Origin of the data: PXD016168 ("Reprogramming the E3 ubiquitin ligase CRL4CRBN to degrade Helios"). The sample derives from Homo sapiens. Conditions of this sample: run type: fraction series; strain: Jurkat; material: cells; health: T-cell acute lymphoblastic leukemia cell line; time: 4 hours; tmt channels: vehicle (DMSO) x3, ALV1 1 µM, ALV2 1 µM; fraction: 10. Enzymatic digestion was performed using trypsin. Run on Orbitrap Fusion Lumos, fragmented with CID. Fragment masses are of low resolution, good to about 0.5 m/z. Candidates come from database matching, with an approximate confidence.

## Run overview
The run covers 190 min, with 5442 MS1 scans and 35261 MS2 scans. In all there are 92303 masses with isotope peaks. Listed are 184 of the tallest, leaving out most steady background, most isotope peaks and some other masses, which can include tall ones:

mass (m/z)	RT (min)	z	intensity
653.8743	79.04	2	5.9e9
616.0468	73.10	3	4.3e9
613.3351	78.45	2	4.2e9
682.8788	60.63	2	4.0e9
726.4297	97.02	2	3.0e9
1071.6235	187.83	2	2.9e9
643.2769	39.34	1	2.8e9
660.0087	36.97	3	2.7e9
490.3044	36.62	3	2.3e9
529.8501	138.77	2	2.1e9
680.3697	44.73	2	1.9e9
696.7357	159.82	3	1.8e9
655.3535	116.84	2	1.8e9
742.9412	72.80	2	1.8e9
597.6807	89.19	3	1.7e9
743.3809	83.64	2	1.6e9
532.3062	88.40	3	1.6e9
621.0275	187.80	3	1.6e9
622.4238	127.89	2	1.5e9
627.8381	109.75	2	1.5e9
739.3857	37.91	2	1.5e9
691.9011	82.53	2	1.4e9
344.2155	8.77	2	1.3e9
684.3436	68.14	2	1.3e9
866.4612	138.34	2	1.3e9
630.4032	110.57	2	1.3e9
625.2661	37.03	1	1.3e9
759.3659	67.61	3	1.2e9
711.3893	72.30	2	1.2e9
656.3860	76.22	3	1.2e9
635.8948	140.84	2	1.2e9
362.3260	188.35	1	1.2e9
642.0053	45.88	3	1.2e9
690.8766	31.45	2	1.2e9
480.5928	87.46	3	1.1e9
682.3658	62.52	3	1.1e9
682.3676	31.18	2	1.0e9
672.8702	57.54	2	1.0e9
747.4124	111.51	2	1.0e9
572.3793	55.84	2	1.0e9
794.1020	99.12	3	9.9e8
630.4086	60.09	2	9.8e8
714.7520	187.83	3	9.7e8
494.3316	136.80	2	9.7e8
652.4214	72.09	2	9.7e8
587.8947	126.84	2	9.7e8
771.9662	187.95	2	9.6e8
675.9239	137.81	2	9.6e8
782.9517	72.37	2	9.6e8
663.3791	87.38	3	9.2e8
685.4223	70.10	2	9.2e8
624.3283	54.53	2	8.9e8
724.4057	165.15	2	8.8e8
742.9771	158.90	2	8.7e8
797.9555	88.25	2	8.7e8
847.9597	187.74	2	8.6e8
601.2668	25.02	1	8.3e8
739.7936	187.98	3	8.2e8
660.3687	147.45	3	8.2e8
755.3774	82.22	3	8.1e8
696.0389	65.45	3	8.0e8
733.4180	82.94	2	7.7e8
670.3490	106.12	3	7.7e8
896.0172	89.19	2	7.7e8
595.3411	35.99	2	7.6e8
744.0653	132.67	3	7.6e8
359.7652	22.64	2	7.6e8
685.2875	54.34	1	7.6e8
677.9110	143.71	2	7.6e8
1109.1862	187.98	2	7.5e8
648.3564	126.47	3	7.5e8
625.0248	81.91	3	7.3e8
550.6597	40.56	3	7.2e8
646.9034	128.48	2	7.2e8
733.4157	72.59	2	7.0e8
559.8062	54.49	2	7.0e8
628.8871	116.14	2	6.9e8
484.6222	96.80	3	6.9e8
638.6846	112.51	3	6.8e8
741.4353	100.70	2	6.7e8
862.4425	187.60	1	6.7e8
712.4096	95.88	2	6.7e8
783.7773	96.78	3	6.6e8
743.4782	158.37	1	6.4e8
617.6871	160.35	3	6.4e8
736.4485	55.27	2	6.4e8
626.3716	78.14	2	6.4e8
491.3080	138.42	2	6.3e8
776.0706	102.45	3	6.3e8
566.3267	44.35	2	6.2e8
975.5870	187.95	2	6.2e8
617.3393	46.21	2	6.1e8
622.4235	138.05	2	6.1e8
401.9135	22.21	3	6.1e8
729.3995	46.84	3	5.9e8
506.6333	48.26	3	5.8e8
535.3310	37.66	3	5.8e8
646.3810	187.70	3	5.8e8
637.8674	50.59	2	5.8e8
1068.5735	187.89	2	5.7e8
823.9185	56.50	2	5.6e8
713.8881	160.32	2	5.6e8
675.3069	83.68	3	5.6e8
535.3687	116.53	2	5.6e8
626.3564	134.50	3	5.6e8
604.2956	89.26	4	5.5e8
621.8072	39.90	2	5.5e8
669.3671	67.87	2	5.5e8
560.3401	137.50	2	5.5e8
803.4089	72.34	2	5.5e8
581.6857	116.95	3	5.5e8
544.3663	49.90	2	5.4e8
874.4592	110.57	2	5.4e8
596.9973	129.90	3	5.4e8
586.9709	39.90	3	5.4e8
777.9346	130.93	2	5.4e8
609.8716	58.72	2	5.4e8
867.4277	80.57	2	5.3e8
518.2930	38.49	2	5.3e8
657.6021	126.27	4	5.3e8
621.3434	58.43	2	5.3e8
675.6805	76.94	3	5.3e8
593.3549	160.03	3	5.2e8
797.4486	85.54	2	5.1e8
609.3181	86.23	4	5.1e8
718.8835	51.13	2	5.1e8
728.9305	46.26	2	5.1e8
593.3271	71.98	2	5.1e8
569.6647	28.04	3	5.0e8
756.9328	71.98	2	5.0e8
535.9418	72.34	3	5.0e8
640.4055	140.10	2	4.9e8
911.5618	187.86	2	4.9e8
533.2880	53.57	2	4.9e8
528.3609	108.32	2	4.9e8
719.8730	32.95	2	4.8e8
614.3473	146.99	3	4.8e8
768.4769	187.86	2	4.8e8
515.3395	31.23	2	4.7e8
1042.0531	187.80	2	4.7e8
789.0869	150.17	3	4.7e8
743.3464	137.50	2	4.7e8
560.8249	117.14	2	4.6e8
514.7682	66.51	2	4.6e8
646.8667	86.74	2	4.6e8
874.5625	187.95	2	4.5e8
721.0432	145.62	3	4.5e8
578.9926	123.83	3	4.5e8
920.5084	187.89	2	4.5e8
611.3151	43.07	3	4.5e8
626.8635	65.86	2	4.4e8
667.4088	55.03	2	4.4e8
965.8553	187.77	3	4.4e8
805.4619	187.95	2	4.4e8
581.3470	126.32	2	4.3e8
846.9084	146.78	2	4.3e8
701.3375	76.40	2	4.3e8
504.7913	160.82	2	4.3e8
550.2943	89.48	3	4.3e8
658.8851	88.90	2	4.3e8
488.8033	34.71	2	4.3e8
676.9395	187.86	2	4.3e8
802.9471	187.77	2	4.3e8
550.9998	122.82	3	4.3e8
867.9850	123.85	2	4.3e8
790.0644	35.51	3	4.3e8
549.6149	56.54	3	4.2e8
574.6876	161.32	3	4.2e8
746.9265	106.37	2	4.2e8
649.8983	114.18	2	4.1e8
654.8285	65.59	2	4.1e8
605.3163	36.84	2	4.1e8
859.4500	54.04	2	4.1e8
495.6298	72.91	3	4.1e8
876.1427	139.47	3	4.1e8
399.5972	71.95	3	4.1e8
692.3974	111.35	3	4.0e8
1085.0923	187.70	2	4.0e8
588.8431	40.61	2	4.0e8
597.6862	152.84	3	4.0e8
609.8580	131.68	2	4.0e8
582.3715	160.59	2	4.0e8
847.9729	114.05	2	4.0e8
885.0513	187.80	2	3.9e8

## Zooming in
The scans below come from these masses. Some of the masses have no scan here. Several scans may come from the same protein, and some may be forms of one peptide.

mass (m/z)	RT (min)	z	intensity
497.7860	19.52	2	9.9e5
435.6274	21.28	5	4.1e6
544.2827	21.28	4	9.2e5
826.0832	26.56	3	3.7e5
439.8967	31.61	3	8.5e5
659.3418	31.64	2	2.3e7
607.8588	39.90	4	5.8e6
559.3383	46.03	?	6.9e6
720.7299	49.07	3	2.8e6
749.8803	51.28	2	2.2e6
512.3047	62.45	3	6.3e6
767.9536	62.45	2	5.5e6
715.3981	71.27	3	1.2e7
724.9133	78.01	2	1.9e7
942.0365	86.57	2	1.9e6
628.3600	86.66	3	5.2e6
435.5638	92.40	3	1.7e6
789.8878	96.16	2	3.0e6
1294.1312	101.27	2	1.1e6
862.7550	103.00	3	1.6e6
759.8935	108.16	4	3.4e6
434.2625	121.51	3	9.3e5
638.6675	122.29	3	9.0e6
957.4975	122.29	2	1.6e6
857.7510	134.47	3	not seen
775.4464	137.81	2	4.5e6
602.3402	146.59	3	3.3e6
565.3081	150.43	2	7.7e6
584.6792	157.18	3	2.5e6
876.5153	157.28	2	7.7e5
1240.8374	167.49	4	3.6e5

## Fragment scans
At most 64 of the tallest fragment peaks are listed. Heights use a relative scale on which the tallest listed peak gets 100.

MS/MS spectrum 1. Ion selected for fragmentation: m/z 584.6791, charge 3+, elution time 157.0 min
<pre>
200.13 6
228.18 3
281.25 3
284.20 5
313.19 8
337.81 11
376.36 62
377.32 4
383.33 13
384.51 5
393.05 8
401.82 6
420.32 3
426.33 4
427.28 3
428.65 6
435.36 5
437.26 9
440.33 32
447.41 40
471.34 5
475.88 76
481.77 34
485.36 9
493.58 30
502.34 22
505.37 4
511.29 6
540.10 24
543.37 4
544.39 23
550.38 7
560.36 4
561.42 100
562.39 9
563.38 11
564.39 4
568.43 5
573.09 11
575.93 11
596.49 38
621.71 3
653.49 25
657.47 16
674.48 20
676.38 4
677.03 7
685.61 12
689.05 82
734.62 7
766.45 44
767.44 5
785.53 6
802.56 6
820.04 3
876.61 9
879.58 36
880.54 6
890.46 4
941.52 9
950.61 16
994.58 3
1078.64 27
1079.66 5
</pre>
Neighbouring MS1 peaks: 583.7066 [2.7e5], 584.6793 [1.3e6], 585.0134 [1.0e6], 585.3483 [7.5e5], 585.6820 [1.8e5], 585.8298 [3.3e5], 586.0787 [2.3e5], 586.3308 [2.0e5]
Peptide: DPAVQAAILAQLNAK(+229.16)
Match probability: 99%
Next best: none
Source protein: RNA polymerase-associated protein RTF1 homolog (RTF1, Q92541)
Fragment matches: 376.36 y1, 447.41 y2, 561.42 y3, 281.25 y3(2+), 674.48 y4, 337.81 y4(2+), 802.56 y5, 401.82 y5(2+), 437.26 y6(2+), 550.38 y8(2+), 621.71 y10(2+), 685.61 y11(2+), 284.20 b3, 383.33 b4, 511.29 b5, 766.45 b8, 879.58 b9, 440.33 b9(2+), 950.61 b10, 475.88 b10(2+), 1078.64 b11, 540.10 b11(2+), 596.49 b12(2+), 689.05 b14(2+), 544.39 y3-NH3, 657.47 y4-NH3, 785.53 y5-NH3, 653.49 b7 or b13(2+), 377.32 y1 isotope, 384.51 b4 isotope, 562.39 y3 isotope, 767.44 b8 isotope, 880.54 b9 isotope, 1079.66 b11 isotope

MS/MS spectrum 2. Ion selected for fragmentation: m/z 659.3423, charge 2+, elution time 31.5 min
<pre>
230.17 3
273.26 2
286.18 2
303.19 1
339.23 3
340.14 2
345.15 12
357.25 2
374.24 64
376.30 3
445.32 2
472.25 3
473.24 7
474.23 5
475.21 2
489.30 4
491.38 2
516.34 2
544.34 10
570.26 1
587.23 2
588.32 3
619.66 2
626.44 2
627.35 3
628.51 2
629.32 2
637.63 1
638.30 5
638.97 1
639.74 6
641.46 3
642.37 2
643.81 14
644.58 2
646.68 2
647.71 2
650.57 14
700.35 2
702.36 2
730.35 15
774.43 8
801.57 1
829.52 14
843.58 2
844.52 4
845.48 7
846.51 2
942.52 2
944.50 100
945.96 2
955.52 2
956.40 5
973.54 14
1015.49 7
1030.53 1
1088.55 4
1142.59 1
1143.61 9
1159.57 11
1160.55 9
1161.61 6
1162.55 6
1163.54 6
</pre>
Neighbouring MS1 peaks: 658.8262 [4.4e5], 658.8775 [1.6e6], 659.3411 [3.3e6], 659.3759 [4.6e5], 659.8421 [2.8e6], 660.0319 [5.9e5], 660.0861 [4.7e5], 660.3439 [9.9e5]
Peptide: (+229.16)-DQAWVDAQR
Match probability: 99%
Next best: none
Source protein: E2F-associated phosphoprotein (EAPP, Q56P03)
Fragment matches: 303.19 y2, 374.24 y3, 489.30 y4, 588.32 y5, 774.43 y6, 845.48 y7, 973.54 y8, 345.15 b1, 473.24 b2, 544.34 b3, 730.35 b4, 829.52 b5, 944.50 b6, 1015.49 b7, 1143.61 b8, 472.25 y4-NH3, 956.40 y8-NH3, 445.32 a2, 516.34 a3, 650.57 p-H2O(2+), 846.51 y7 isotope

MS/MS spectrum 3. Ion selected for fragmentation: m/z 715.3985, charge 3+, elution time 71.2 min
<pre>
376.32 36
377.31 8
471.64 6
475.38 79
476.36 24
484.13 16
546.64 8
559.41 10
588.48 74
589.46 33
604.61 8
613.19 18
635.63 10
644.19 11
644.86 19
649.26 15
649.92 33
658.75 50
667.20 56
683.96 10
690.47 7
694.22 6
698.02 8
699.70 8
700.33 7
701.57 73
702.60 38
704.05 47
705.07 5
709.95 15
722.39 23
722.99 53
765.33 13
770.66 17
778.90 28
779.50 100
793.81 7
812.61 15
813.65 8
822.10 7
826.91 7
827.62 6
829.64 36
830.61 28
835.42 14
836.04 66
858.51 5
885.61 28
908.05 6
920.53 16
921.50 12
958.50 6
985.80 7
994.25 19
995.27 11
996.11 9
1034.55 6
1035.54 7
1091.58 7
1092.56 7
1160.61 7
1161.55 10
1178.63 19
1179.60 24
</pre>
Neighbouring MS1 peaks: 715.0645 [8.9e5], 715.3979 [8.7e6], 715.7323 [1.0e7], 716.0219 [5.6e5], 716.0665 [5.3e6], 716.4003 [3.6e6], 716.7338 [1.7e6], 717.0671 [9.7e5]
Peptide: (+229.16)-TVEMTENGSHQLIVK(+229.16)
Match probability: 99%
Next best: none
Source protein: Rho guanine nucleotide exchange factor 6 (ARHGEF6, Q15052)
Fragment matches: 376.32 y1, 475.38 y2, 588.48 y3, 701.57 y4, 829.64 y5, 484.13 y6(2+), 613.19 y9(2+), 559.41 b3, 690.47 b4, 920.53 b6, 1034.55 b7, 1091.58 b8, 1178.63 b9, 658.75 b10(2+), 722.39 b11(2+), 778.90 b12(2+), 835.42 b13(2+), 812.61 y5-NH3, 1160.61 b9-H2O, 1161.55 b9-NH3, 377.31 y1 isotope, 476.36 y2 isotope, 589.46 y3 isotope, 702.60 y4 isotope, 813.65 y5-NH3 isotope

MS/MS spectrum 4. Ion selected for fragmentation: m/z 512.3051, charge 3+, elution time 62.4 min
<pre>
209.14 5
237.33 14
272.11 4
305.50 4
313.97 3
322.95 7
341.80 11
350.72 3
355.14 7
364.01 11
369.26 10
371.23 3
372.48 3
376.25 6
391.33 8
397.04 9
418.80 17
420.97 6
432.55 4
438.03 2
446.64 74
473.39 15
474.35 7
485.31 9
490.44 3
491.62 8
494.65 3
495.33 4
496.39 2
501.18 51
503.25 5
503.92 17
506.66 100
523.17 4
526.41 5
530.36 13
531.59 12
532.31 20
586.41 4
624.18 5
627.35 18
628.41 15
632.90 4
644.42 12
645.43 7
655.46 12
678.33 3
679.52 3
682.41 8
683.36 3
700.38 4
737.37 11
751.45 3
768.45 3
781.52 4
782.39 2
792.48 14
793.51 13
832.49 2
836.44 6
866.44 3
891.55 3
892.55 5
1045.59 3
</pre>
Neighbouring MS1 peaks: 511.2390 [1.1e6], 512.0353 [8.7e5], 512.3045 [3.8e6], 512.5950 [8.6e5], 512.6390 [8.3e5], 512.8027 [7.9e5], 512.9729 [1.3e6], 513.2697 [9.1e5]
Peptide: (+229.16)-ITYANVNGPK(+229.16)
Match probability: 99%
Next best: none
Source protein: Retroelement silencing factor 1 (RESF1, Q9HCM1)
Fragment matches: 376.25 y1, 473.39 y2, 237.33 y2(2+), 530.36 y3, 644.42 y4, 678.33 b4, 792.48 b5, 397.04 b5(2+), 891.55 b6, 446.64 b6(2+), 627.35 y4-NH3, 506.66 p-H2O(3+)

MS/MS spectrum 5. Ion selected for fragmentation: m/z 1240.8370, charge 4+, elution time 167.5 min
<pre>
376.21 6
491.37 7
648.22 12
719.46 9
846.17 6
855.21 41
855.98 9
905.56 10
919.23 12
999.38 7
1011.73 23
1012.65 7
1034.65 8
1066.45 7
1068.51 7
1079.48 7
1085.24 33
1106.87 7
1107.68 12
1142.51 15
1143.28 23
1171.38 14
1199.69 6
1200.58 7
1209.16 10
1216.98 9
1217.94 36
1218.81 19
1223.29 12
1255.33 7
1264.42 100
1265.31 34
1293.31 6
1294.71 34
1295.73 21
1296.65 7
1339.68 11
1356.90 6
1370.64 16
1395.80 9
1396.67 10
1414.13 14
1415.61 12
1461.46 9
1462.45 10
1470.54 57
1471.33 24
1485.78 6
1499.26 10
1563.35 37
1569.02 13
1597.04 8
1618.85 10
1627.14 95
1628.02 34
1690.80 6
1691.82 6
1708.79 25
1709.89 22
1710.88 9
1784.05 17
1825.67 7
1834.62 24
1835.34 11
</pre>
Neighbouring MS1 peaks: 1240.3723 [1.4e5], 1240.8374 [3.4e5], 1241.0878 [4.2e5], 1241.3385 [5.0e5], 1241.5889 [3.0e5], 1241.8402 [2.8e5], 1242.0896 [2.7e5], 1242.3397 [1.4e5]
Peptide: (+229.16)-MQELYGDGK(+229.16)DGDTQTDAGGEPDSLGQQPTDTPYEWDLDK(+229.16)
Match probability: 98%
Next best: none
Source protein: 17S U2 SnRNP complex component HTATSF1 (HTATSF1, O43719)
Fragment matches: 376.21 y1, 491.37 y2, 719.46 y4, 905.56 y5, 1034.65 y6, 1294.71 y8, 648.22 y8(2+), 1395.80 y9, 1708.79 y12, 855.21 y12(2+), 919.23 y13(2+), 1011.73 y15(2+), 1217.94 y19(2+), 1597.04 y27(2+), 1066.45 b7, 999.38 b14(2+), 1142.51 b17(2+), 1171.38 b18(2+), 1199.69 b19(2+), 1264.42 b20(2+), 1414.13 b23(2+), 1470.54 b24(2+), 1627.14 b27(2+), 1690.80 y12-H2O, 1255.33 b20-H2O(2+), 1461.46 b24-H2O(2+), 1295.73 y8 isotope, 1709.89 y12 isotope

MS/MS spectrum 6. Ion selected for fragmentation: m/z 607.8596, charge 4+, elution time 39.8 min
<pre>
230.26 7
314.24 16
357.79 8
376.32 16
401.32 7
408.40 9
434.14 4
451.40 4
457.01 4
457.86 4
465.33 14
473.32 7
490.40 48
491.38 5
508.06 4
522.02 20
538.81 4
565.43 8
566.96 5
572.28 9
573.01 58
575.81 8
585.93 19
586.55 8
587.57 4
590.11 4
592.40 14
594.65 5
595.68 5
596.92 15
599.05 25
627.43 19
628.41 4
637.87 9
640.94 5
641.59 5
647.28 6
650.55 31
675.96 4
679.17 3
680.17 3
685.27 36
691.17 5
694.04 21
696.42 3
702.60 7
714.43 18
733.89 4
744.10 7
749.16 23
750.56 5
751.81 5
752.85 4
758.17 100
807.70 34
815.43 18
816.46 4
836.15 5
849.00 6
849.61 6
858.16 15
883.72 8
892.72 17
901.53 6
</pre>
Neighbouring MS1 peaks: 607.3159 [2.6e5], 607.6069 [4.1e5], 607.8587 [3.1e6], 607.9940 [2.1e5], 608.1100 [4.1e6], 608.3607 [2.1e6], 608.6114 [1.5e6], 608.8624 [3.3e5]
Peptide: (+229.16)-K(+229.16)LTQIQESQVTSHNK(+229.16)
Match probability: 99%
Next best: none
Source protein: RNA polymerase-associated protein RTF1 homolog (RTF1, Q92541)
Fragment matches: 376.32 y1, 490.40 y2, 627.43 y3, 314.24 y3(2+), 714.43 y4, 357.79 y4(2+), 815.43 y5, 408.40 y5(2+), 565.43 y8(2+), 750.56 y11(2+), 465.33 b4(2+), 585.93 b6(2+), 650.55 b7(2+), 758.17 b9(2+), 807.70 b10(2+), 858.16 b11(2+), 473.32 y2-NH3, 696.42 y4-H2O, 749.16 b9-H2O(2+), 892.72 b12-H2O(2+), 522.02 y7(2+) or b5(2+), 685.27 b14(3+) or b8-H2O(2+), 694.04 y10(2+) or b8(2+), 491.38 y2 isotope, 628.41 y3 isotope, 816.46 y5 isotope

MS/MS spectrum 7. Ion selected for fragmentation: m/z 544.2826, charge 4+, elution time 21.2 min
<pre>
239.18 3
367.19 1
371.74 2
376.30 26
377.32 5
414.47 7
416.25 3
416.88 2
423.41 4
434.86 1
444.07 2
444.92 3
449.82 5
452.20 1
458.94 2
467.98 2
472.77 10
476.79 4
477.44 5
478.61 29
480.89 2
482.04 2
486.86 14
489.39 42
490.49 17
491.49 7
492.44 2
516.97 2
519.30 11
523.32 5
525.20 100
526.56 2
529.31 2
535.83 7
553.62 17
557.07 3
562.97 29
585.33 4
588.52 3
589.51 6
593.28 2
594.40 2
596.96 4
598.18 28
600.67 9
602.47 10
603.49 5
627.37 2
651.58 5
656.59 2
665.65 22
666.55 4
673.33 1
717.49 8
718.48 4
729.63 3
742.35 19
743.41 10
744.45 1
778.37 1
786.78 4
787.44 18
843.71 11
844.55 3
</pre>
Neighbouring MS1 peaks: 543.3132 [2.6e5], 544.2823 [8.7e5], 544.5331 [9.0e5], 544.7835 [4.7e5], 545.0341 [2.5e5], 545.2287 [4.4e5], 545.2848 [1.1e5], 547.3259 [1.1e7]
Peptide: (+229.16)-HMEDTHPDHQDILK(+229.16)
Match probability: 99%
Next best: none
Source protein: Rho guanine nucleotide exchange factor 6 (ARHGEF6, Q15052)
Fragment matches: 376.30 y1, 489.39 y2, 602.47 y3, 717.49 y4, 598.18 y8(2+), 478.61 y10(3+), 627.37 b3, 742.35 b4, 665.65 b9(2+), 486.86 b10(3+), 525.20 b11(3+), 843.71 b12(2+), 562.97 b12(3+), 600.67 b13(3+), 377.32 y1 isotope, 490.49 y2 isotope, 718.48 y4 isotope, 743.41 b4 isotope

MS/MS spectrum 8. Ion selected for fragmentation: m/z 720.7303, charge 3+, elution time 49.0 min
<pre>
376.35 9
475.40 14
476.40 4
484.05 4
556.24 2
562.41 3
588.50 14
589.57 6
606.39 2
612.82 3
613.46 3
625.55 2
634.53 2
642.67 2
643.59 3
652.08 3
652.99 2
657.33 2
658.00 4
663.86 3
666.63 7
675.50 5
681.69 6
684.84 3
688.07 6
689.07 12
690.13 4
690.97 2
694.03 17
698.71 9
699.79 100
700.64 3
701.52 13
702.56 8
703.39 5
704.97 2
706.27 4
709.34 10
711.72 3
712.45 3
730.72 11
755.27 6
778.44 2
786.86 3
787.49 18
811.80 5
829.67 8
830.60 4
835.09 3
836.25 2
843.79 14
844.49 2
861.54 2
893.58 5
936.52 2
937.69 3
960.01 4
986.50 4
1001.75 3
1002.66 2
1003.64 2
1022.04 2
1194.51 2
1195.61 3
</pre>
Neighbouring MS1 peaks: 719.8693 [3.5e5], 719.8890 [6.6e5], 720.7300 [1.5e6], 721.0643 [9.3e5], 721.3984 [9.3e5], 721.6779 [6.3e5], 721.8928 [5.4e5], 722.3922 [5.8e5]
Relative to scan 3, this peptide measures about 16.00 Da heavier. Recurring here: scan 3's y1, y2, y3, y4 and y5. Shifted by that mass, divided by the ion's charge: that scan's b6 to 936.52, b11(2+) to 730.72, b13(2+) to 843.79.
Peptide: (+229.16)-TVEM(+15.99)TENGSHQLIVK(+229.16)
Match probability: 99%
Next best: none
Source protein: Rho guanine nucleotide exchange factor 6 (ARHGEF6, Q15052)
Fragment matches: 376.35 y1, 475.40 y2, 588.50 y3, 701.52 y4, 829.67 y5, 936.52 b6, 730.72 b11(2+), 843.79 b13(2+), 476.40 y2 isotope, 589.57 y3 isotope, 830.60 y5 isotope

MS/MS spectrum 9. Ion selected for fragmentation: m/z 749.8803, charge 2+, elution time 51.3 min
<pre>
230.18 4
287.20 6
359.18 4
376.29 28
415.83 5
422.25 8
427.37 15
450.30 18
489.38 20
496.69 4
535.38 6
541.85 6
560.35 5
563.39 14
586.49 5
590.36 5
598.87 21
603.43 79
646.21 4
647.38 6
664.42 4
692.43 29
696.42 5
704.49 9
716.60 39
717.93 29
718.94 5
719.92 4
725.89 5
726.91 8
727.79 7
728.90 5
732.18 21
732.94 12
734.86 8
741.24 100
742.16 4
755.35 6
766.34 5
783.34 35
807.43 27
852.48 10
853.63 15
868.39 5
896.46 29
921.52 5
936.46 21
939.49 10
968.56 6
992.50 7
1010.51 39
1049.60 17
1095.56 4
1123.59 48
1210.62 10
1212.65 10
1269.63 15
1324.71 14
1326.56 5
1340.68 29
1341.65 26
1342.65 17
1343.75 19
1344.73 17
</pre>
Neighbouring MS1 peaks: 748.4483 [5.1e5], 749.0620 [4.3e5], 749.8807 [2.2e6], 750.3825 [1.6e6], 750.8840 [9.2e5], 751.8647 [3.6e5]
Peptide: (+229.16)-GYLEC(+57.02)SALSNR
Match probability: 99%
Next best: none
Source protein: Rho-related GTP-binding protein RhoH (RHOH, Q15669)
Fragment matches: 376.29 y3, 489.38 y4, 560.35 y5, 647.38 y6, 807.43 y7, 936.46 y8, 1049.60 y9, 1212.65 y10, 287.20 b1, 450.30 b2, 563.39 b3, 692.43 b4, 852.48 b5, 939.49 b6, 1010.51 b7, 1123.59 b8, 1210.62 b9, 1324.71 b10, 359.18 y3-NH3, 921.52 b6-H2O, 992.50 b7-H2O, 422.25 a2, 535.38 a3, 664.42 a4, 1095.56 a8, 741.24 p-H2O(2+)

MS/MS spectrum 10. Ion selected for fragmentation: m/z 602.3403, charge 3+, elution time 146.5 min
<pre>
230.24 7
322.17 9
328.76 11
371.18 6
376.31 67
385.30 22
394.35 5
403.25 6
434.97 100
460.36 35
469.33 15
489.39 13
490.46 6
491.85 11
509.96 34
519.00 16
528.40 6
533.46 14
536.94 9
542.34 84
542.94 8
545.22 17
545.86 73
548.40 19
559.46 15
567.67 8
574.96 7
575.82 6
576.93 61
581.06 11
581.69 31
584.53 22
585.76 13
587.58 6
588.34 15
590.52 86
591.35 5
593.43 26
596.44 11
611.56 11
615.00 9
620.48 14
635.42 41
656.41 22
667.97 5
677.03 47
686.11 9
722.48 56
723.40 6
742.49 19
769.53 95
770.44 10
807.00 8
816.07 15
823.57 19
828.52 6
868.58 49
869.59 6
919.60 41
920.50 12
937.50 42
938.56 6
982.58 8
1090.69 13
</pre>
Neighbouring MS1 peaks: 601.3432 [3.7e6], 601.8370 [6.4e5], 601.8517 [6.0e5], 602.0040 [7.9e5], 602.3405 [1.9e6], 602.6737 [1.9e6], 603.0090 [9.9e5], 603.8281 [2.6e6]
Peptide: (+229.16)-TLDPLVNTSSLIM(+15.99)R
Match probability: 99%
Next best: none
Source protein: Cytosolic carboxypeptidase 1 (AGTPBP1, Q9UPW5)
Fragment matches: 322.17 y2, 548.40 y4, 635.42 y5, 722.48 y6, 823.57 y7, 937.50 y8, 469.33 y8(2+), 519.00 y9(2+), 559.46 b3, 656.41 b4, 328.76 b4(2+), 769.53 b5, 868.58 b6, 434.97 b6(2+), 982.58 b7, 491.85 b7(2+), 542.34 b8(2+), 686.11 b11(2+), 742.49 b12(2+), 816.07 b13(2+), 403.25 y7-H2O(2+), 615.00 y11-H2O(2+), 533.46 b8-H2O(2+), 576.93 b9-H2O(2+), 620.48 b10-H2O(2+), 677.03 b11-H2O(2+), 807.00 b13-H2O(2+), 596.44 p-H2O(3+), 723.40 y6 isotope, 770.44 b5 isotope, 869.59 b6 isotope, 938.56 y8 isotope

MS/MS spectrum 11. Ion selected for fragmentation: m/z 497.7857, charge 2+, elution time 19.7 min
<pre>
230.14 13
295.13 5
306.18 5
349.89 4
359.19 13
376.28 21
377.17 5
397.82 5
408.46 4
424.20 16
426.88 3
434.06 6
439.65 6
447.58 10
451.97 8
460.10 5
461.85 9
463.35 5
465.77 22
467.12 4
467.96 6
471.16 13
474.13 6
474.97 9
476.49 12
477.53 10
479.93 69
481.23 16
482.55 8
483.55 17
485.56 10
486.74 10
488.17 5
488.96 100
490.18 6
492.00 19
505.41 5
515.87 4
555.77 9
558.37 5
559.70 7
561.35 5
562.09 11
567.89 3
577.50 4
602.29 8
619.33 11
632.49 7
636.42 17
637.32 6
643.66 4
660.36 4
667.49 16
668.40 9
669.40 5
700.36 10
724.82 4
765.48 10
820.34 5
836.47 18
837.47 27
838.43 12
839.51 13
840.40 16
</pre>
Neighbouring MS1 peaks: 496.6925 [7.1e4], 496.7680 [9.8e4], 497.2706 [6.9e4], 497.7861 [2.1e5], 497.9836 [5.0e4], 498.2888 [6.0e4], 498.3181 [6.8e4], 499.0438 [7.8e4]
Peptide: no reliable match

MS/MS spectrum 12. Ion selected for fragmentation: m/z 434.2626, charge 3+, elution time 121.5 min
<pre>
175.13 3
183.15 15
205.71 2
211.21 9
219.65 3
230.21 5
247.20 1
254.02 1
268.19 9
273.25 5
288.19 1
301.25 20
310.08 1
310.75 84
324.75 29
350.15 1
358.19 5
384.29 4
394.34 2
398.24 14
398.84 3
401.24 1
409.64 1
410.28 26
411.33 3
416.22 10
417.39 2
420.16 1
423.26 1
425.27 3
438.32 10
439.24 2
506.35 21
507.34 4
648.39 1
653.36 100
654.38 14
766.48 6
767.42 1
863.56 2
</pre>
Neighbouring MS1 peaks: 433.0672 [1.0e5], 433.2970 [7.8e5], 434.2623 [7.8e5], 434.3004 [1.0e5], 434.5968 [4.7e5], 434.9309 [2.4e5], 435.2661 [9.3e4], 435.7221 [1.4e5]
Peptide: (+229.16)-AHPLFAFLR
Match probability: 99%
Next best: none
Source protein: Glutathione peroxidase 1 (GPX1, P07203)
Fragment matches: 175.13 y1, 506.35 y4, 653.36 y5, 766.48 y6, 863.56 y7, 301.25 b1, 438.32 b2, 219.65 b2(2+), 268.19 b3(2+), 648.39 b4, 324.75 b4(2+), 398.24 b5(2+), 273.25 a1, 410.28 a2, 439.24 b2 isotope, 654.38 y5 isotope, 767.42 y6 isotope

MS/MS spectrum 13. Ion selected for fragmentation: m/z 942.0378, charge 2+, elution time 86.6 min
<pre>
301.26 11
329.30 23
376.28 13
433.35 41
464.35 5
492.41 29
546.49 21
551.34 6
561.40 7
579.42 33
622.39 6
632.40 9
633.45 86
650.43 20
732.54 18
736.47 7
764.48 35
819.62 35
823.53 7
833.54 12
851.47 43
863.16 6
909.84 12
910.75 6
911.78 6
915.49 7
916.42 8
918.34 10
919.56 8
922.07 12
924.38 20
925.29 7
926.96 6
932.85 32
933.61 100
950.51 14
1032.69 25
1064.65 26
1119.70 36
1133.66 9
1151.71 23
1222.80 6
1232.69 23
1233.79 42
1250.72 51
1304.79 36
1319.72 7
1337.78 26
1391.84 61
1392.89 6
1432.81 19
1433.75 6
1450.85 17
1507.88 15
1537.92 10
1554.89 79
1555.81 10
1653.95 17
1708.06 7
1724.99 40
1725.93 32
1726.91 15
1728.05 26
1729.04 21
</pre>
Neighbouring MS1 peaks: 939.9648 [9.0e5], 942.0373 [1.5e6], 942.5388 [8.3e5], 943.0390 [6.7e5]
Peptide: (+229.16)-VYSANSVNSVSLGK(+229.16)
Match probability: 99%
Next best: none
Source protein: Cytosolic carboxypeptidase 1 (AGTPBP1, Q9UPW5)
Fragment matches: 376.28 y1, 433.35 y2, 546.49 y3, 633.45 y4, 732.54 y5, 819.62 y6, 933.61 y7, 1032.69 y8, 1119.70 y9, 1233.79 y10, 1304.79 y11, 1391.84 y12, 1554.89 y13, 329.30 b1, 492.41 b2, 579.42 b3, 650.43 b4, 764.48 b5, 851.47 b6, 950.51 b7, 1064.65 b8, 1151.71 b9, 1250.72 b10, 1337.78 b11, 1450.85 b12, 1507.88 b13, 915.49 y7-H2O, 1537.92 y13-NH3, 561.40 b3-H2O, 632.40 b4-H2O, 833.54 b6-H2O, 1133.66 b9-H2O, 1232.69 b10-H2O, 1319.72 b11-H2O, 1432.81 b12-H2O, 301.26 a1, 464.35 a2, 622.39 a4, 736.47 a5, 823.53 a6, 1222.80 a10, 932.85 p-H2O(2+), 1392.89 y12 isotope, 1555.81 y13 isotope

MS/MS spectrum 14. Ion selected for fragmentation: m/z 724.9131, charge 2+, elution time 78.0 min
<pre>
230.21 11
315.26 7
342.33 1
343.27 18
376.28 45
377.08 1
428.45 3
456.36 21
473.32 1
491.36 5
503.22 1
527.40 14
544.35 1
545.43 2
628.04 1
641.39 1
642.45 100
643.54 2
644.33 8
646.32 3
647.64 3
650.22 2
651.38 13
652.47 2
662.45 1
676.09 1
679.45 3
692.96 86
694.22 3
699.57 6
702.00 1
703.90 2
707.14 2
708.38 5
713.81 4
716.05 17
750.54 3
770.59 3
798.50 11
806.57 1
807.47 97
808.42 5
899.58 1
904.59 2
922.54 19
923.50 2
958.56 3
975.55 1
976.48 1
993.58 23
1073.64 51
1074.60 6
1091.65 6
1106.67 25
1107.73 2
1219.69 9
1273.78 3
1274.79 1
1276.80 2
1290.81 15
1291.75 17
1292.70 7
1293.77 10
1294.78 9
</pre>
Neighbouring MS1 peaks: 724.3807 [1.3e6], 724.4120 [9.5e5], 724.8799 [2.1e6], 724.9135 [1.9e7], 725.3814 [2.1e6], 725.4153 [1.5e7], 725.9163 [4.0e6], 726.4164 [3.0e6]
Peptide: (+229.16)-LLADGVC(+57.02)DK(+229.16)
Match probability: 99%
Next best: none
Source protein: Paired box protein Pax-1 (PAX1, P15863) (or a close relative)
Fragment matches: 376.28 y1, 491.36 y2, 651.38 y3, 750.54 y4, 807.47 y5, 922.54 y6, 993.58 y7, 1106.67 y8, 343.27 b1, 456.36 b2, 527.40 b3, 642.45 b4, 699.57 b5, 798.50 b6, 958.56 b7, 1073.64 b8, 904.59 y6-H2O, 975.55 y7-H2O, 315.26 a1, 428.45 a2, 770.59 a6, 716.05 p-H2O(2+), 643.54 b4 isotope, 652.47 y3 isotope, 808.42 y5 isotope, 923.50 y6 isotope, 1074.60 b8 isotope, 1107.73 y8 isotope

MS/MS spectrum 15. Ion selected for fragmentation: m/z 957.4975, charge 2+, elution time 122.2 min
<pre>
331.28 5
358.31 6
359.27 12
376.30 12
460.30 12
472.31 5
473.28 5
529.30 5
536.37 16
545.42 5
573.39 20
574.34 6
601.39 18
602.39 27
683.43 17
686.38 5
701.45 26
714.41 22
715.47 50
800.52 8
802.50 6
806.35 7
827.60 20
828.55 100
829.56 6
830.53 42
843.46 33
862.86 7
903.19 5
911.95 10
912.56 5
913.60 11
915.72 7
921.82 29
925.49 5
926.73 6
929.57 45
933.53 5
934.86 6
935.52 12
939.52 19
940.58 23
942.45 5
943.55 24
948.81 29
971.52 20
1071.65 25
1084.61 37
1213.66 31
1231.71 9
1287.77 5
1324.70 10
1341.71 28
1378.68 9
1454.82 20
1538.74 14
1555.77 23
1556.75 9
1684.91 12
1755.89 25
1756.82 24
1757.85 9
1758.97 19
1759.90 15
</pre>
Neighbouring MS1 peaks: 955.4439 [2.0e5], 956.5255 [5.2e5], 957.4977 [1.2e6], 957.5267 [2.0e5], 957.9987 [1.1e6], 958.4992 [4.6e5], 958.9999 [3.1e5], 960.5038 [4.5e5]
Peptide: (+229.16)-ETLQELQC(+57.02)FC(+57.02)K(+229.16)
Match probability: 99%
Next best: none
Source protein: Germinal-center associated nuclear protein (MCM3AP, O60318)
Fragment matches: 376.30 y1, 536.37 y2, 843.46 y4, 971.52 y5, 1084.61 y6, 1213.66 y7, 1341.71 y8, 1454.82 y9, 1555.77 y10, 359.27 b1, 460.30 b2, 573.39 b3, 701.45 b4, 830.53 b5, 943.55 b6, 1071.65 b7, 1231.71 b8, 1378.68 b9, 1538.74 b10, 358.31 y1-H2O, 1324.70 y8-NH3, 925.49 b6-H2O, 331.28 a1, 545.42 a3, 802.50 a5, 915.72 a6, 683.43 y3 or b4-H2O, 948.81 p-H2O(2+), 574.34 b3 isotope, 1556.75 y10 isotope

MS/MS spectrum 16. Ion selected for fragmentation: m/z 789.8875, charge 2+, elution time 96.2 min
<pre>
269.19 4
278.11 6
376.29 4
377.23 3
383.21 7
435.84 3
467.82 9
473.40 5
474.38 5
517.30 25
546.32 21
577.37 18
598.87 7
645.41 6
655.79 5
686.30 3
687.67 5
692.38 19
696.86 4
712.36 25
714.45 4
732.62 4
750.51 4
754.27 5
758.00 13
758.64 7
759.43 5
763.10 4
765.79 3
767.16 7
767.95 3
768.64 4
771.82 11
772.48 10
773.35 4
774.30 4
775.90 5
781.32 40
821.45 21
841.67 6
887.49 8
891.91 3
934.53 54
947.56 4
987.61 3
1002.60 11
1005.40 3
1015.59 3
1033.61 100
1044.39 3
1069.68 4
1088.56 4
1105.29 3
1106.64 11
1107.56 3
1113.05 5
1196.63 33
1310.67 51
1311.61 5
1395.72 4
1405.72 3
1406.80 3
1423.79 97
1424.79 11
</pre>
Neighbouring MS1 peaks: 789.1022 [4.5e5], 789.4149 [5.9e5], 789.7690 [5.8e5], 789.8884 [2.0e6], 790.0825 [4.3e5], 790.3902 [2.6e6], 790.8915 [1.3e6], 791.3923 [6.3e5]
Peptide: (+229.16)-MTDDELVYNIH
Match probability: 99%
Next best: none
Source protein: Large ribosomal subunit protein uL1 (RPL10A, P62906)
Fragment matches: 269.19 y2, 383.21 y3, 546.32 y4, 645.41 y5, 758.64 y6, 887.49 y7, 1002.60 y8, 577.37 b3, 692.38 b4, 821.45 b5, 934.53 b6, 1033.61 b7, 1196.63 b8, 1310.67 b9, 1423.79 b10, 1015.59 b7-H2O, 1405.72 b10-H2O, 1406.80 b10-NH3, 781.32 p-H2O(2+), 1311.61 b9 isotope, 1424.79 b10 isotope

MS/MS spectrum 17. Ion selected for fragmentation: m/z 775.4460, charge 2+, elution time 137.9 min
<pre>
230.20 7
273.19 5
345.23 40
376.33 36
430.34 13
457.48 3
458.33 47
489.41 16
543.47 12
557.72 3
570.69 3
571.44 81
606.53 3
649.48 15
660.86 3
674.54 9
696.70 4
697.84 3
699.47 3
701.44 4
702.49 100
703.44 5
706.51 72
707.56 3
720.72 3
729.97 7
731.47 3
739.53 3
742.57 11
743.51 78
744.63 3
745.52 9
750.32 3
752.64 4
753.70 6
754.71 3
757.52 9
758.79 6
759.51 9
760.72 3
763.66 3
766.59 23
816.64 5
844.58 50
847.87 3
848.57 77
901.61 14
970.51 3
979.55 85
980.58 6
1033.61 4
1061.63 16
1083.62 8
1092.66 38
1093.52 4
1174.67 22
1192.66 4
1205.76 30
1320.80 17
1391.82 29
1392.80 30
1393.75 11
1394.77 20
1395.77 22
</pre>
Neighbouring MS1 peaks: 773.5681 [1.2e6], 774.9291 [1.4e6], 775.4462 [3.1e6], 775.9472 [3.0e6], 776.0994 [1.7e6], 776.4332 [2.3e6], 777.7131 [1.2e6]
Peptide: (+229.16)-DLLMAAGC(+57.02)IK(+229.16)
Match probability: 99%
Next best: none
Source protein: Retroelement silencing factor 1 (RESF1, Q9HCM1)
Fragment matches: 376.33 y1, 489.41 y2, 649.48 y3, 706.51 y4, 848.57 y6, 979.55 y7, 1092.66 y8, 1205.76 y9, 345.23 b1, 458.33 b2, 571.44 b3, 702.49 b4, 844.58 b6, 901.61 b7, 1061.63 b8, 1174.67 b9, 759.51 y5-H2O, 430.34 a2, 543.47 a3, 674.54 a4, 745.52 a5, 816.64 a6, 1033.61 a8, 766.59 p-H2O(2+), 703.44 b4 isotope, 707.56 y4 isotope, 980.58 y7 isotope, 1093.52 y8 isotope

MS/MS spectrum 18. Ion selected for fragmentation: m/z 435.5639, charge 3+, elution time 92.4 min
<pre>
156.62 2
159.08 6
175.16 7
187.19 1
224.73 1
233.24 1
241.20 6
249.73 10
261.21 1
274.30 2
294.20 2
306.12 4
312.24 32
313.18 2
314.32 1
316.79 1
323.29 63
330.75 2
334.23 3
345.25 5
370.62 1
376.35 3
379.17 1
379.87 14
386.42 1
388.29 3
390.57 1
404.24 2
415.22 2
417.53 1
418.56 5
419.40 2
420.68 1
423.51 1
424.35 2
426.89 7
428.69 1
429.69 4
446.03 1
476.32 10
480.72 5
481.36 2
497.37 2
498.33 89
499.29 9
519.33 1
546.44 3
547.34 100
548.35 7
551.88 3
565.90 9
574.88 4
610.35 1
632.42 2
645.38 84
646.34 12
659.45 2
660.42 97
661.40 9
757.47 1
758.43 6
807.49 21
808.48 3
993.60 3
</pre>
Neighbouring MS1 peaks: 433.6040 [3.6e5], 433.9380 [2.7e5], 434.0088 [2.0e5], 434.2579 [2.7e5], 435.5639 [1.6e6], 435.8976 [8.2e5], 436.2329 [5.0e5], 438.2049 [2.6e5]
Peptide: (+229.16)-DMAIFWHR
Match probability: 99%
Next best: none
Source protein: Germinal-center associated nuclear protein (MCM3AP, O60318)
Fragment matches: 175.16 y1, 312.24 y2, 156.62 y2(2+), 498.33 y3, 249.73 y3(2+), 645.38 y4, 323.29 y4(2+), 758.43 y5, 379.87 y5(2+), 480.72 y7(2+), 345.25 b1, 476.32 b2, 547.34 b3, 660.42 b4, 330.75 b4(2+), 807.49 b5, 993.60 b6, 497.37 b6(2+), 565.90 b7(2+), 294.20 y2-H2O, 159.08 immonium W, 499.29 y3 isotope, 548.35 b3 isotope, 646.34 y4 isotope, 661.40 b4 isotope, 808.48 b5 isotope

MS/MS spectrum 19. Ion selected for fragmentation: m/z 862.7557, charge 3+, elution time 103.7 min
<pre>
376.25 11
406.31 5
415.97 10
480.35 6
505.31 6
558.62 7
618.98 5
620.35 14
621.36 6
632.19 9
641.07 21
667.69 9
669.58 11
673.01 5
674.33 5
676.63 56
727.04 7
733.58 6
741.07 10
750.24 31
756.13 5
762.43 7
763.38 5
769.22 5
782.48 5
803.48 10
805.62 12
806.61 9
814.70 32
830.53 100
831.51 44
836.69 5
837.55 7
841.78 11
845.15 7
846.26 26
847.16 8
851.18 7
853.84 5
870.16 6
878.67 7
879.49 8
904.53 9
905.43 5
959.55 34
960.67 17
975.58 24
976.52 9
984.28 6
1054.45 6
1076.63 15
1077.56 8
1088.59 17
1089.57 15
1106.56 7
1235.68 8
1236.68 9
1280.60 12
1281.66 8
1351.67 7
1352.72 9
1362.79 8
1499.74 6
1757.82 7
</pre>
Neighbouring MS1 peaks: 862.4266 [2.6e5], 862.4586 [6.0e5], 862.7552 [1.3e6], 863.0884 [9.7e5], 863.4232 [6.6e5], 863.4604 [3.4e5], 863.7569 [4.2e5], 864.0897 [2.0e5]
Peptide: (+229.16)-MNAQETATGM(+15.99)AFEEPIDEK(+229.16)
Match probability: 99%
Next best: none
Source protein: 17S U2 SnRNP complex component HTATSF1 (HTATSF1, O43719)
Fragment matches: 376.25 y1, 505.31 y2, 620.35 y3, 733.58 y4, 830.53 y5, 415.97 y5(2+), 959.55 y6, 480.35 y6(2+), 1088.59 y7, 1235.68 y8, 756.13 y11(2+), 841.78 y13(2+), 674.33 b4, 803.48 b5, 904.53 b6, 975.58 b7, 1076.63 b8, 1280.60 b10, 641.07 b10(2+), 1351.67 b11, 676.63 b11(2+), 750.24 b12(2+), 814.70 b13(2+), 984.28 b16(2+), 741.07 b12-H2O(2+), 805.62 b13-H2O(2+), 621.36 y3 isotope, 831.51 y5 isotope, 905.43 b6 isotope, 960.67 y6 isotope, 976.52 b7 isotope, 1077.56 b8 isotope, 1281.66 b10 isotope

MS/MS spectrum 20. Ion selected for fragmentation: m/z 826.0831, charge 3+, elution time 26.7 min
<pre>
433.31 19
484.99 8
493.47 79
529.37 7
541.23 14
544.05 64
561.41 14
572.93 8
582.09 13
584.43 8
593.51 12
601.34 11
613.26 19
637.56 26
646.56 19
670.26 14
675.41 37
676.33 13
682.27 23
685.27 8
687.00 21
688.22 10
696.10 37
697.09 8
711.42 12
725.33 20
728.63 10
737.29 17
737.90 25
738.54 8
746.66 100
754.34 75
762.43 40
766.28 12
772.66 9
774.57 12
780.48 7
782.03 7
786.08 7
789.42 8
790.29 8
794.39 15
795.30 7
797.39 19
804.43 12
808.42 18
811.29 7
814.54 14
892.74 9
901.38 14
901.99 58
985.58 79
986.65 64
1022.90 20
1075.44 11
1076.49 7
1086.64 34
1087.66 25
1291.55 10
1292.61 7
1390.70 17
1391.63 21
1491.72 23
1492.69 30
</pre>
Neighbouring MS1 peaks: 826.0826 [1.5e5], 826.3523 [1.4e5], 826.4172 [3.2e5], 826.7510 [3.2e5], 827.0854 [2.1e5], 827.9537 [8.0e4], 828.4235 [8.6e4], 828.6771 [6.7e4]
Peptide: (+229.16)-QNESTN(+0.98)GNSEVTPNVNQGK(+229.16)
Match probability: 75%
Next best: (+229.16)-QNESTNGN(+0.98)SEVTPNVNQGK(+229.16) [15%]
Source protein: Retroelement silencing factor 1 (RESF1, Q9HCM1)
Fragment matches (best match): 433.31 y2, 561.41 y3, 675.41 y4, 774.57 y5, 985.58 y7, 493.47 y7(2+), 1086.64 y8, 544.05 y8(2+), 593.51 y9(2+), 601.34 b3, 789.42 b5, 1075.44 b8, 582.09 b9(2+), 1291.55 b10, 646.56 b10(2+), 1390.70 b11, 696.10 b11(2+), 1491.72 b12, 746.66 b12(2+), 901.38 b15(2+), 1022.90 b17(2+), 670.26 b4-H2O, 572.93 b9-H2O(2+), 687.00 b11-H2O(2+), 786.08 b13-H2O(2+), 584.43 y9-H2O(2+) or b3-NH3, 676.33 y4 isotope, 1076.49 b8 isotope, 1087.66 y8 isotope, 1292.61 b10 isotope

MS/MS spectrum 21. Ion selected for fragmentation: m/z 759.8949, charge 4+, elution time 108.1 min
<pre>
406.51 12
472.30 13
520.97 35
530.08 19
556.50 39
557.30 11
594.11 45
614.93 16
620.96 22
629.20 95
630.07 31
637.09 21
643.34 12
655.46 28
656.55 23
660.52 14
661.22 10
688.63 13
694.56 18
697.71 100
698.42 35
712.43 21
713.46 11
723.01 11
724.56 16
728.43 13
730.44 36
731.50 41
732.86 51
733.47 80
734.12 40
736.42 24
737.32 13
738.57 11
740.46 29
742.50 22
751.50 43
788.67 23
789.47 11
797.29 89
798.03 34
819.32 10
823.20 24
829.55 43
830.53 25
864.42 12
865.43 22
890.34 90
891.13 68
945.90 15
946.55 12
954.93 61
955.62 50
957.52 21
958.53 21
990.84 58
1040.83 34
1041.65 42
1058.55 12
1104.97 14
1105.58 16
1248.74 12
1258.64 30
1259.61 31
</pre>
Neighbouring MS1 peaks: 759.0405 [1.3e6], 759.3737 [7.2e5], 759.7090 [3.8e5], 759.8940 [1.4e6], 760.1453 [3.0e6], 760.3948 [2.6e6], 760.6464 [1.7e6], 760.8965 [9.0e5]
Peptide: (+229.16)-SYYSVQTAEWQAHPLYGSRPTLPR
Match probability: 99%
Next best: none
Source protein: Prenylcysteine oxidase 1-like (PCYOX1L, Q8NBM8)
Fragment matches: 629.20 y11(2+), 697.71 y12(2+), 732.86 y13(2+), 797.29 y14(2+), 890.34 y15(2+), 594.11 y15(3+), 660.52 y17(3+), 1040.83 y18(2+), 1104.97 y19(2+), 643.34 b3, 730.44 b4, 829.55 b5, 957.52 b6, 1058.55 b7, 1258.64 b9, 712.43 b4-H2O, 954.93 y16(2+) or b23(3+), 713.46 b4-H2O isotope, 830.53 b5 isotope

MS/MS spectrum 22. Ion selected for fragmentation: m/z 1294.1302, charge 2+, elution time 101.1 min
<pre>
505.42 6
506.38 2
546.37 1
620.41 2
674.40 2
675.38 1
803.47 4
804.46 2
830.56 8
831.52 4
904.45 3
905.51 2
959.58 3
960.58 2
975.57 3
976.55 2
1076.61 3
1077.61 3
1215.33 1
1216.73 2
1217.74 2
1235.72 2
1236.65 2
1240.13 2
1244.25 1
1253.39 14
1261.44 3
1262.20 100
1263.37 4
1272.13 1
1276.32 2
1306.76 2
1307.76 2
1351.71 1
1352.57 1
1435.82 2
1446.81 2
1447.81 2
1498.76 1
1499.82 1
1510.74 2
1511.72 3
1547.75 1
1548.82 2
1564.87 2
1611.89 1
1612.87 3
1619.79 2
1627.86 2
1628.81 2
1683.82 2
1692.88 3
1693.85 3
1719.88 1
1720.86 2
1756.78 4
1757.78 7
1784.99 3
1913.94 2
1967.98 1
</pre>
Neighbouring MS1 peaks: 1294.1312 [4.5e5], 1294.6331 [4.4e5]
Peptide: (+229.16)-MNAQETATGM(+15.99)AFEEPIDEK(+229.16) as its M+1 isotope
Match probability: 99%
Next best: none
Source protein: 17S U2 SnRNP complex component HTATSF1 (HTATSF1, O43719)
Fragment matches: 505.42 y2, 620.41 y3, 830.56 y5, 959.58 y6, 1235.72 y8, 1510.74 y11, 546.37 b3, 803.47 b5, 904.45 b6, 975.57 b7, 1076.61 b8, 1351.71 b11, 1498.76 b12, 1627.86 b13, 1756.78 b14, 506.38 y2 isotope, 804.46 b5 isotope, 831.52 y5 isotope, 905.51 b6 isotope, 960.58 y6 isotope, 976.55 b7 isotope, 1077.61 b8 isotope, 1236.65 y8 isotope, 1499.82 b12 isotope, 1628.81 b13 isotope

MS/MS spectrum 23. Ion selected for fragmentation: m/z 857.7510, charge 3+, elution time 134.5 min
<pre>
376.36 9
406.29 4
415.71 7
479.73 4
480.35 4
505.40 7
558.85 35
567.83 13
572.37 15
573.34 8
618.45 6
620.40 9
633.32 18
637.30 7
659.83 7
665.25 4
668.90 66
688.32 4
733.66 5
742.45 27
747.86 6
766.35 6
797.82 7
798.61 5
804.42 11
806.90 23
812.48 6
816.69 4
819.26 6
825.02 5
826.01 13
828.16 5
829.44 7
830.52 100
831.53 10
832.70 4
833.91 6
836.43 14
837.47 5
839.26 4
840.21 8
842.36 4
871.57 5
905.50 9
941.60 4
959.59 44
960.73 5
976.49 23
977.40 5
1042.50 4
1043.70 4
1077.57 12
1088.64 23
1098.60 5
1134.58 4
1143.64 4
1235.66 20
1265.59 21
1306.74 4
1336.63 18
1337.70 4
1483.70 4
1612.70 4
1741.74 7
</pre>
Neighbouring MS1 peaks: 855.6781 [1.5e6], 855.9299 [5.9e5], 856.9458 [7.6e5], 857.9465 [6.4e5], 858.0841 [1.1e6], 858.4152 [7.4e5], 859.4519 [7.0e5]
Compared with scan 19, the neutral mass is about 15.01 Da lighter. Shared peaks include that scan's y2, y3, y5, y5(2+), y6, y6(2+), y7 and y8. Shifted by that mass, divided by the ion's charge: scan 19's b10 to 1265.59, b10(2+) to 633.32, b11 to 1336.63, b11(2+) to 668.90, b12(2+) to 742.45.
Peptide: (+229.16)-MN(+0.98)AQETATGMAFEEPIDEK(+229.16)
Match probability: 75%
Next best: (+229.16)-MNAQ(+0.98)ETATGMAFEEPIDEK(+229.16) [25%]
Source protein: 17S U2 SnRNP complex component HTATSF1 (HTATSF1, O43719)
Fragment matches (best match): 376.36 y1, 505.40 y2, 620.40 y3, 830.52 y5, 415.71 y5(2+), 959.59 y6, 480.35 y6(2+), 1088.64 y7, 1235.66 y8, 618.45 y8(2+), 1306.74 y9, 747.86 y11(2+), 833.91 y13(2+), 804.42 b5, 905.50 b6, 1077.57 b8, 1134.58 b9, 567.83 b9(2+), 1265.59 b10, 633.32 b10(2+), 1336.63 b11, 668.90 b11(2+), 1483.70 b12, 742.45 b12(2+), 1612.70 b13, 806.90 b13(2+), 1741.74 b14, 871.57 b14(2+), 1098.60 b18(2+), 812.48 y5-H2O, 941.60 y6-H2O, 825.02 y13-H2O(2+), 558.85 b9-H2O(2+), 659.83 b11-H2O(2+), 976.49 b7 or b16(2+), 831.53 y5 isotope, 960.73 y6 isotope, 1337.70 b11 isotope

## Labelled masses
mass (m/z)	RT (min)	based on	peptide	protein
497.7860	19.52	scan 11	unlabelled	-
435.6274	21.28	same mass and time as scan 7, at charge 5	(+229.16)-HMEDTHPDHQDILK(+229.16)	ARHGEF6
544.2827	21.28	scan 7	(+229.16)-HMEDTHPDHQDILK(+229.16)	ARHGEF6
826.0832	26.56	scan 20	(+229.16)-QNESTN(+0.98)GNSEVTPNVNQGK(+229.16) (site uncertain)	RESF1
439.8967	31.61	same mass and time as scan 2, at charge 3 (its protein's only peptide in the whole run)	(+229.16)-DQAWVDAQR	EAPP (rests on one peptide)
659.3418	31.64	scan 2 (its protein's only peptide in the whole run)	(+229.16)-DQAWVDAQR	EAPP (rests on one peptide)
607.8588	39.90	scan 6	(+229.16)-K(+229.16)LTQIQESQVTSHNK(+229.16)	RTF1
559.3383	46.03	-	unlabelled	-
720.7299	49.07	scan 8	(+229.16)-TVEM(+15.99)TENGSHQLIVK(+229.16)	ARHGEF6
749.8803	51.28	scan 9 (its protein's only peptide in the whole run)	(+229.16)-GYLEC(+57.02)SALSNR	RHOH (rests on one peptide)
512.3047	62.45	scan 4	(+229.16)-ITYANVNGPK(+229.16)	RESF1
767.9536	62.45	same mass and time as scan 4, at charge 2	(+229.16)-ITYANVNGPK(+229.16)	RESF1
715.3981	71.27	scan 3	(+229.16)-TVEMTENGSHQLIVK(+229.16)	ARHGEF6
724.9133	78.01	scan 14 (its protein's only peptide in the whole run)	(+229.16)-LLADGVC(+57.02)DK(+229.16)	PAX1 (or a close relative) (rests on one peptide)
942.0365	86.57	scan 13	(+229.16)-VYSANSVNSVSLGK(+229.16)	AGTPBP1
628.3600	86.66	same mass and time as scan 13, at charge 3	(+229.16)-VYSANSVNSVSLGK(+229.16)	AGTPBP1
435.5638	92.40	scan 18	(+229.16)-DMAIFWHR	MCM3AP
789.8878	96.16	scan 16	(+229.16)-MTDDELVYNIH	RPL10A
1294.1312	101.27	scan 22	(+229.16)-MNAQETATGM(+15.99)AFEEPIDEK(+229.16) as its M+1 isotope	HTATSF1
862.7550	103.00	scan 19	(+229.16)-MNAQETATGM(+15.99)AFEEPIDEK(+229.16)	HTATSF1
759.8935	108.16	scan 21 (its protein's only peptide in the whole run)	(+229.16)-SYYSVQTAEWQAHPLYGSRPTLPR	PCYOX1L (rests on one peptide)
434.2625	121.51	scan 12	(+229.16)-AHPLFAFLR	GPX1
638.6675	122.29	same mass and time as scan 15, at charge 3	(+229.16)-ETLQELQC(+57.02)FC(+57.02)K(+229.16)	MCM3AP
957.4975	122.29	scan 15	(+229.16)-ETLQELQC(+57.02)FC(+57.02)K(+229.16)	MCM3AP
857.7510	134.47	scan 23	(+229.16)-MN(+0.98)AQETATGMAFEEPIDEK(+229.16) (site uncertain)	HTATSF1
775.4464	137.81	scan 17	(+229.16)-DLLMAAGC(+57.02)IK(+229.16)	RESF1
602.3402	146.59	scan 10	(+229.16)-TLDPLVNTSSLIM(+15.99)R	AGTPBP1
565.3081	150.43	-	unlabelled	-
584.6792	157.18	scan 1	DPAVQAAILAQLNAK(+229.16)	RTF1
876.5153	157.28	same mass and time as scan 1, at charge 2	DPAVQAAILAQLNAK(+229.16)	RTF1
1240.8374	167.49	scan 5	(+229.16)-MQELYGDGK(+229.16)DGDTQTDAGGEPDSLGQQPTDTPYEWDLDK(+229.16)	HTATSF1

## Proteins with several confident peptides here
- Scans 1 and 6: 2 peptides of RNA polymerase-associated protein RTF1 homolog (RTF1, Q92541). These scans cover residues 251-265 and 609-623 of its 710 residues.
- Scans 3, 7 and 8: 2 peptides of Rho guanine nucleotide exchange factor 6 (ARHGEF6, Q15052). These scans cover residues 152-166 and 393-406 of its 776 residues.
- Scans 4, 17 and 20: 3 peptides of Retroelement silencing factor 1 (RESF1, Q9HCM1). These scans cover residues 93-102, 419-428 and 840-858 of its 1747 residues.
- Scans 5, 19, 22 and 23: 2 peptides of 17S U2 SnRNP complex component HTATSF1 (HTATSF1, O43719). These scans cover residues 18-56 and 411-429 of its 755 residues.
- Scans 10 and 13: 2 peptides of Cytosolic carboxypeptidase 1 (AGTPBP1, Q9UPW5). These scans cover residues 185-198 and 310-323 of its 1226 residues.
- Scans 15 and 18: 2 peptides of Germinal-center associated nuclear protein (MCM3AP, O60318). These scans cover residues 497-504 and 1231-1241 of its 1980 residues.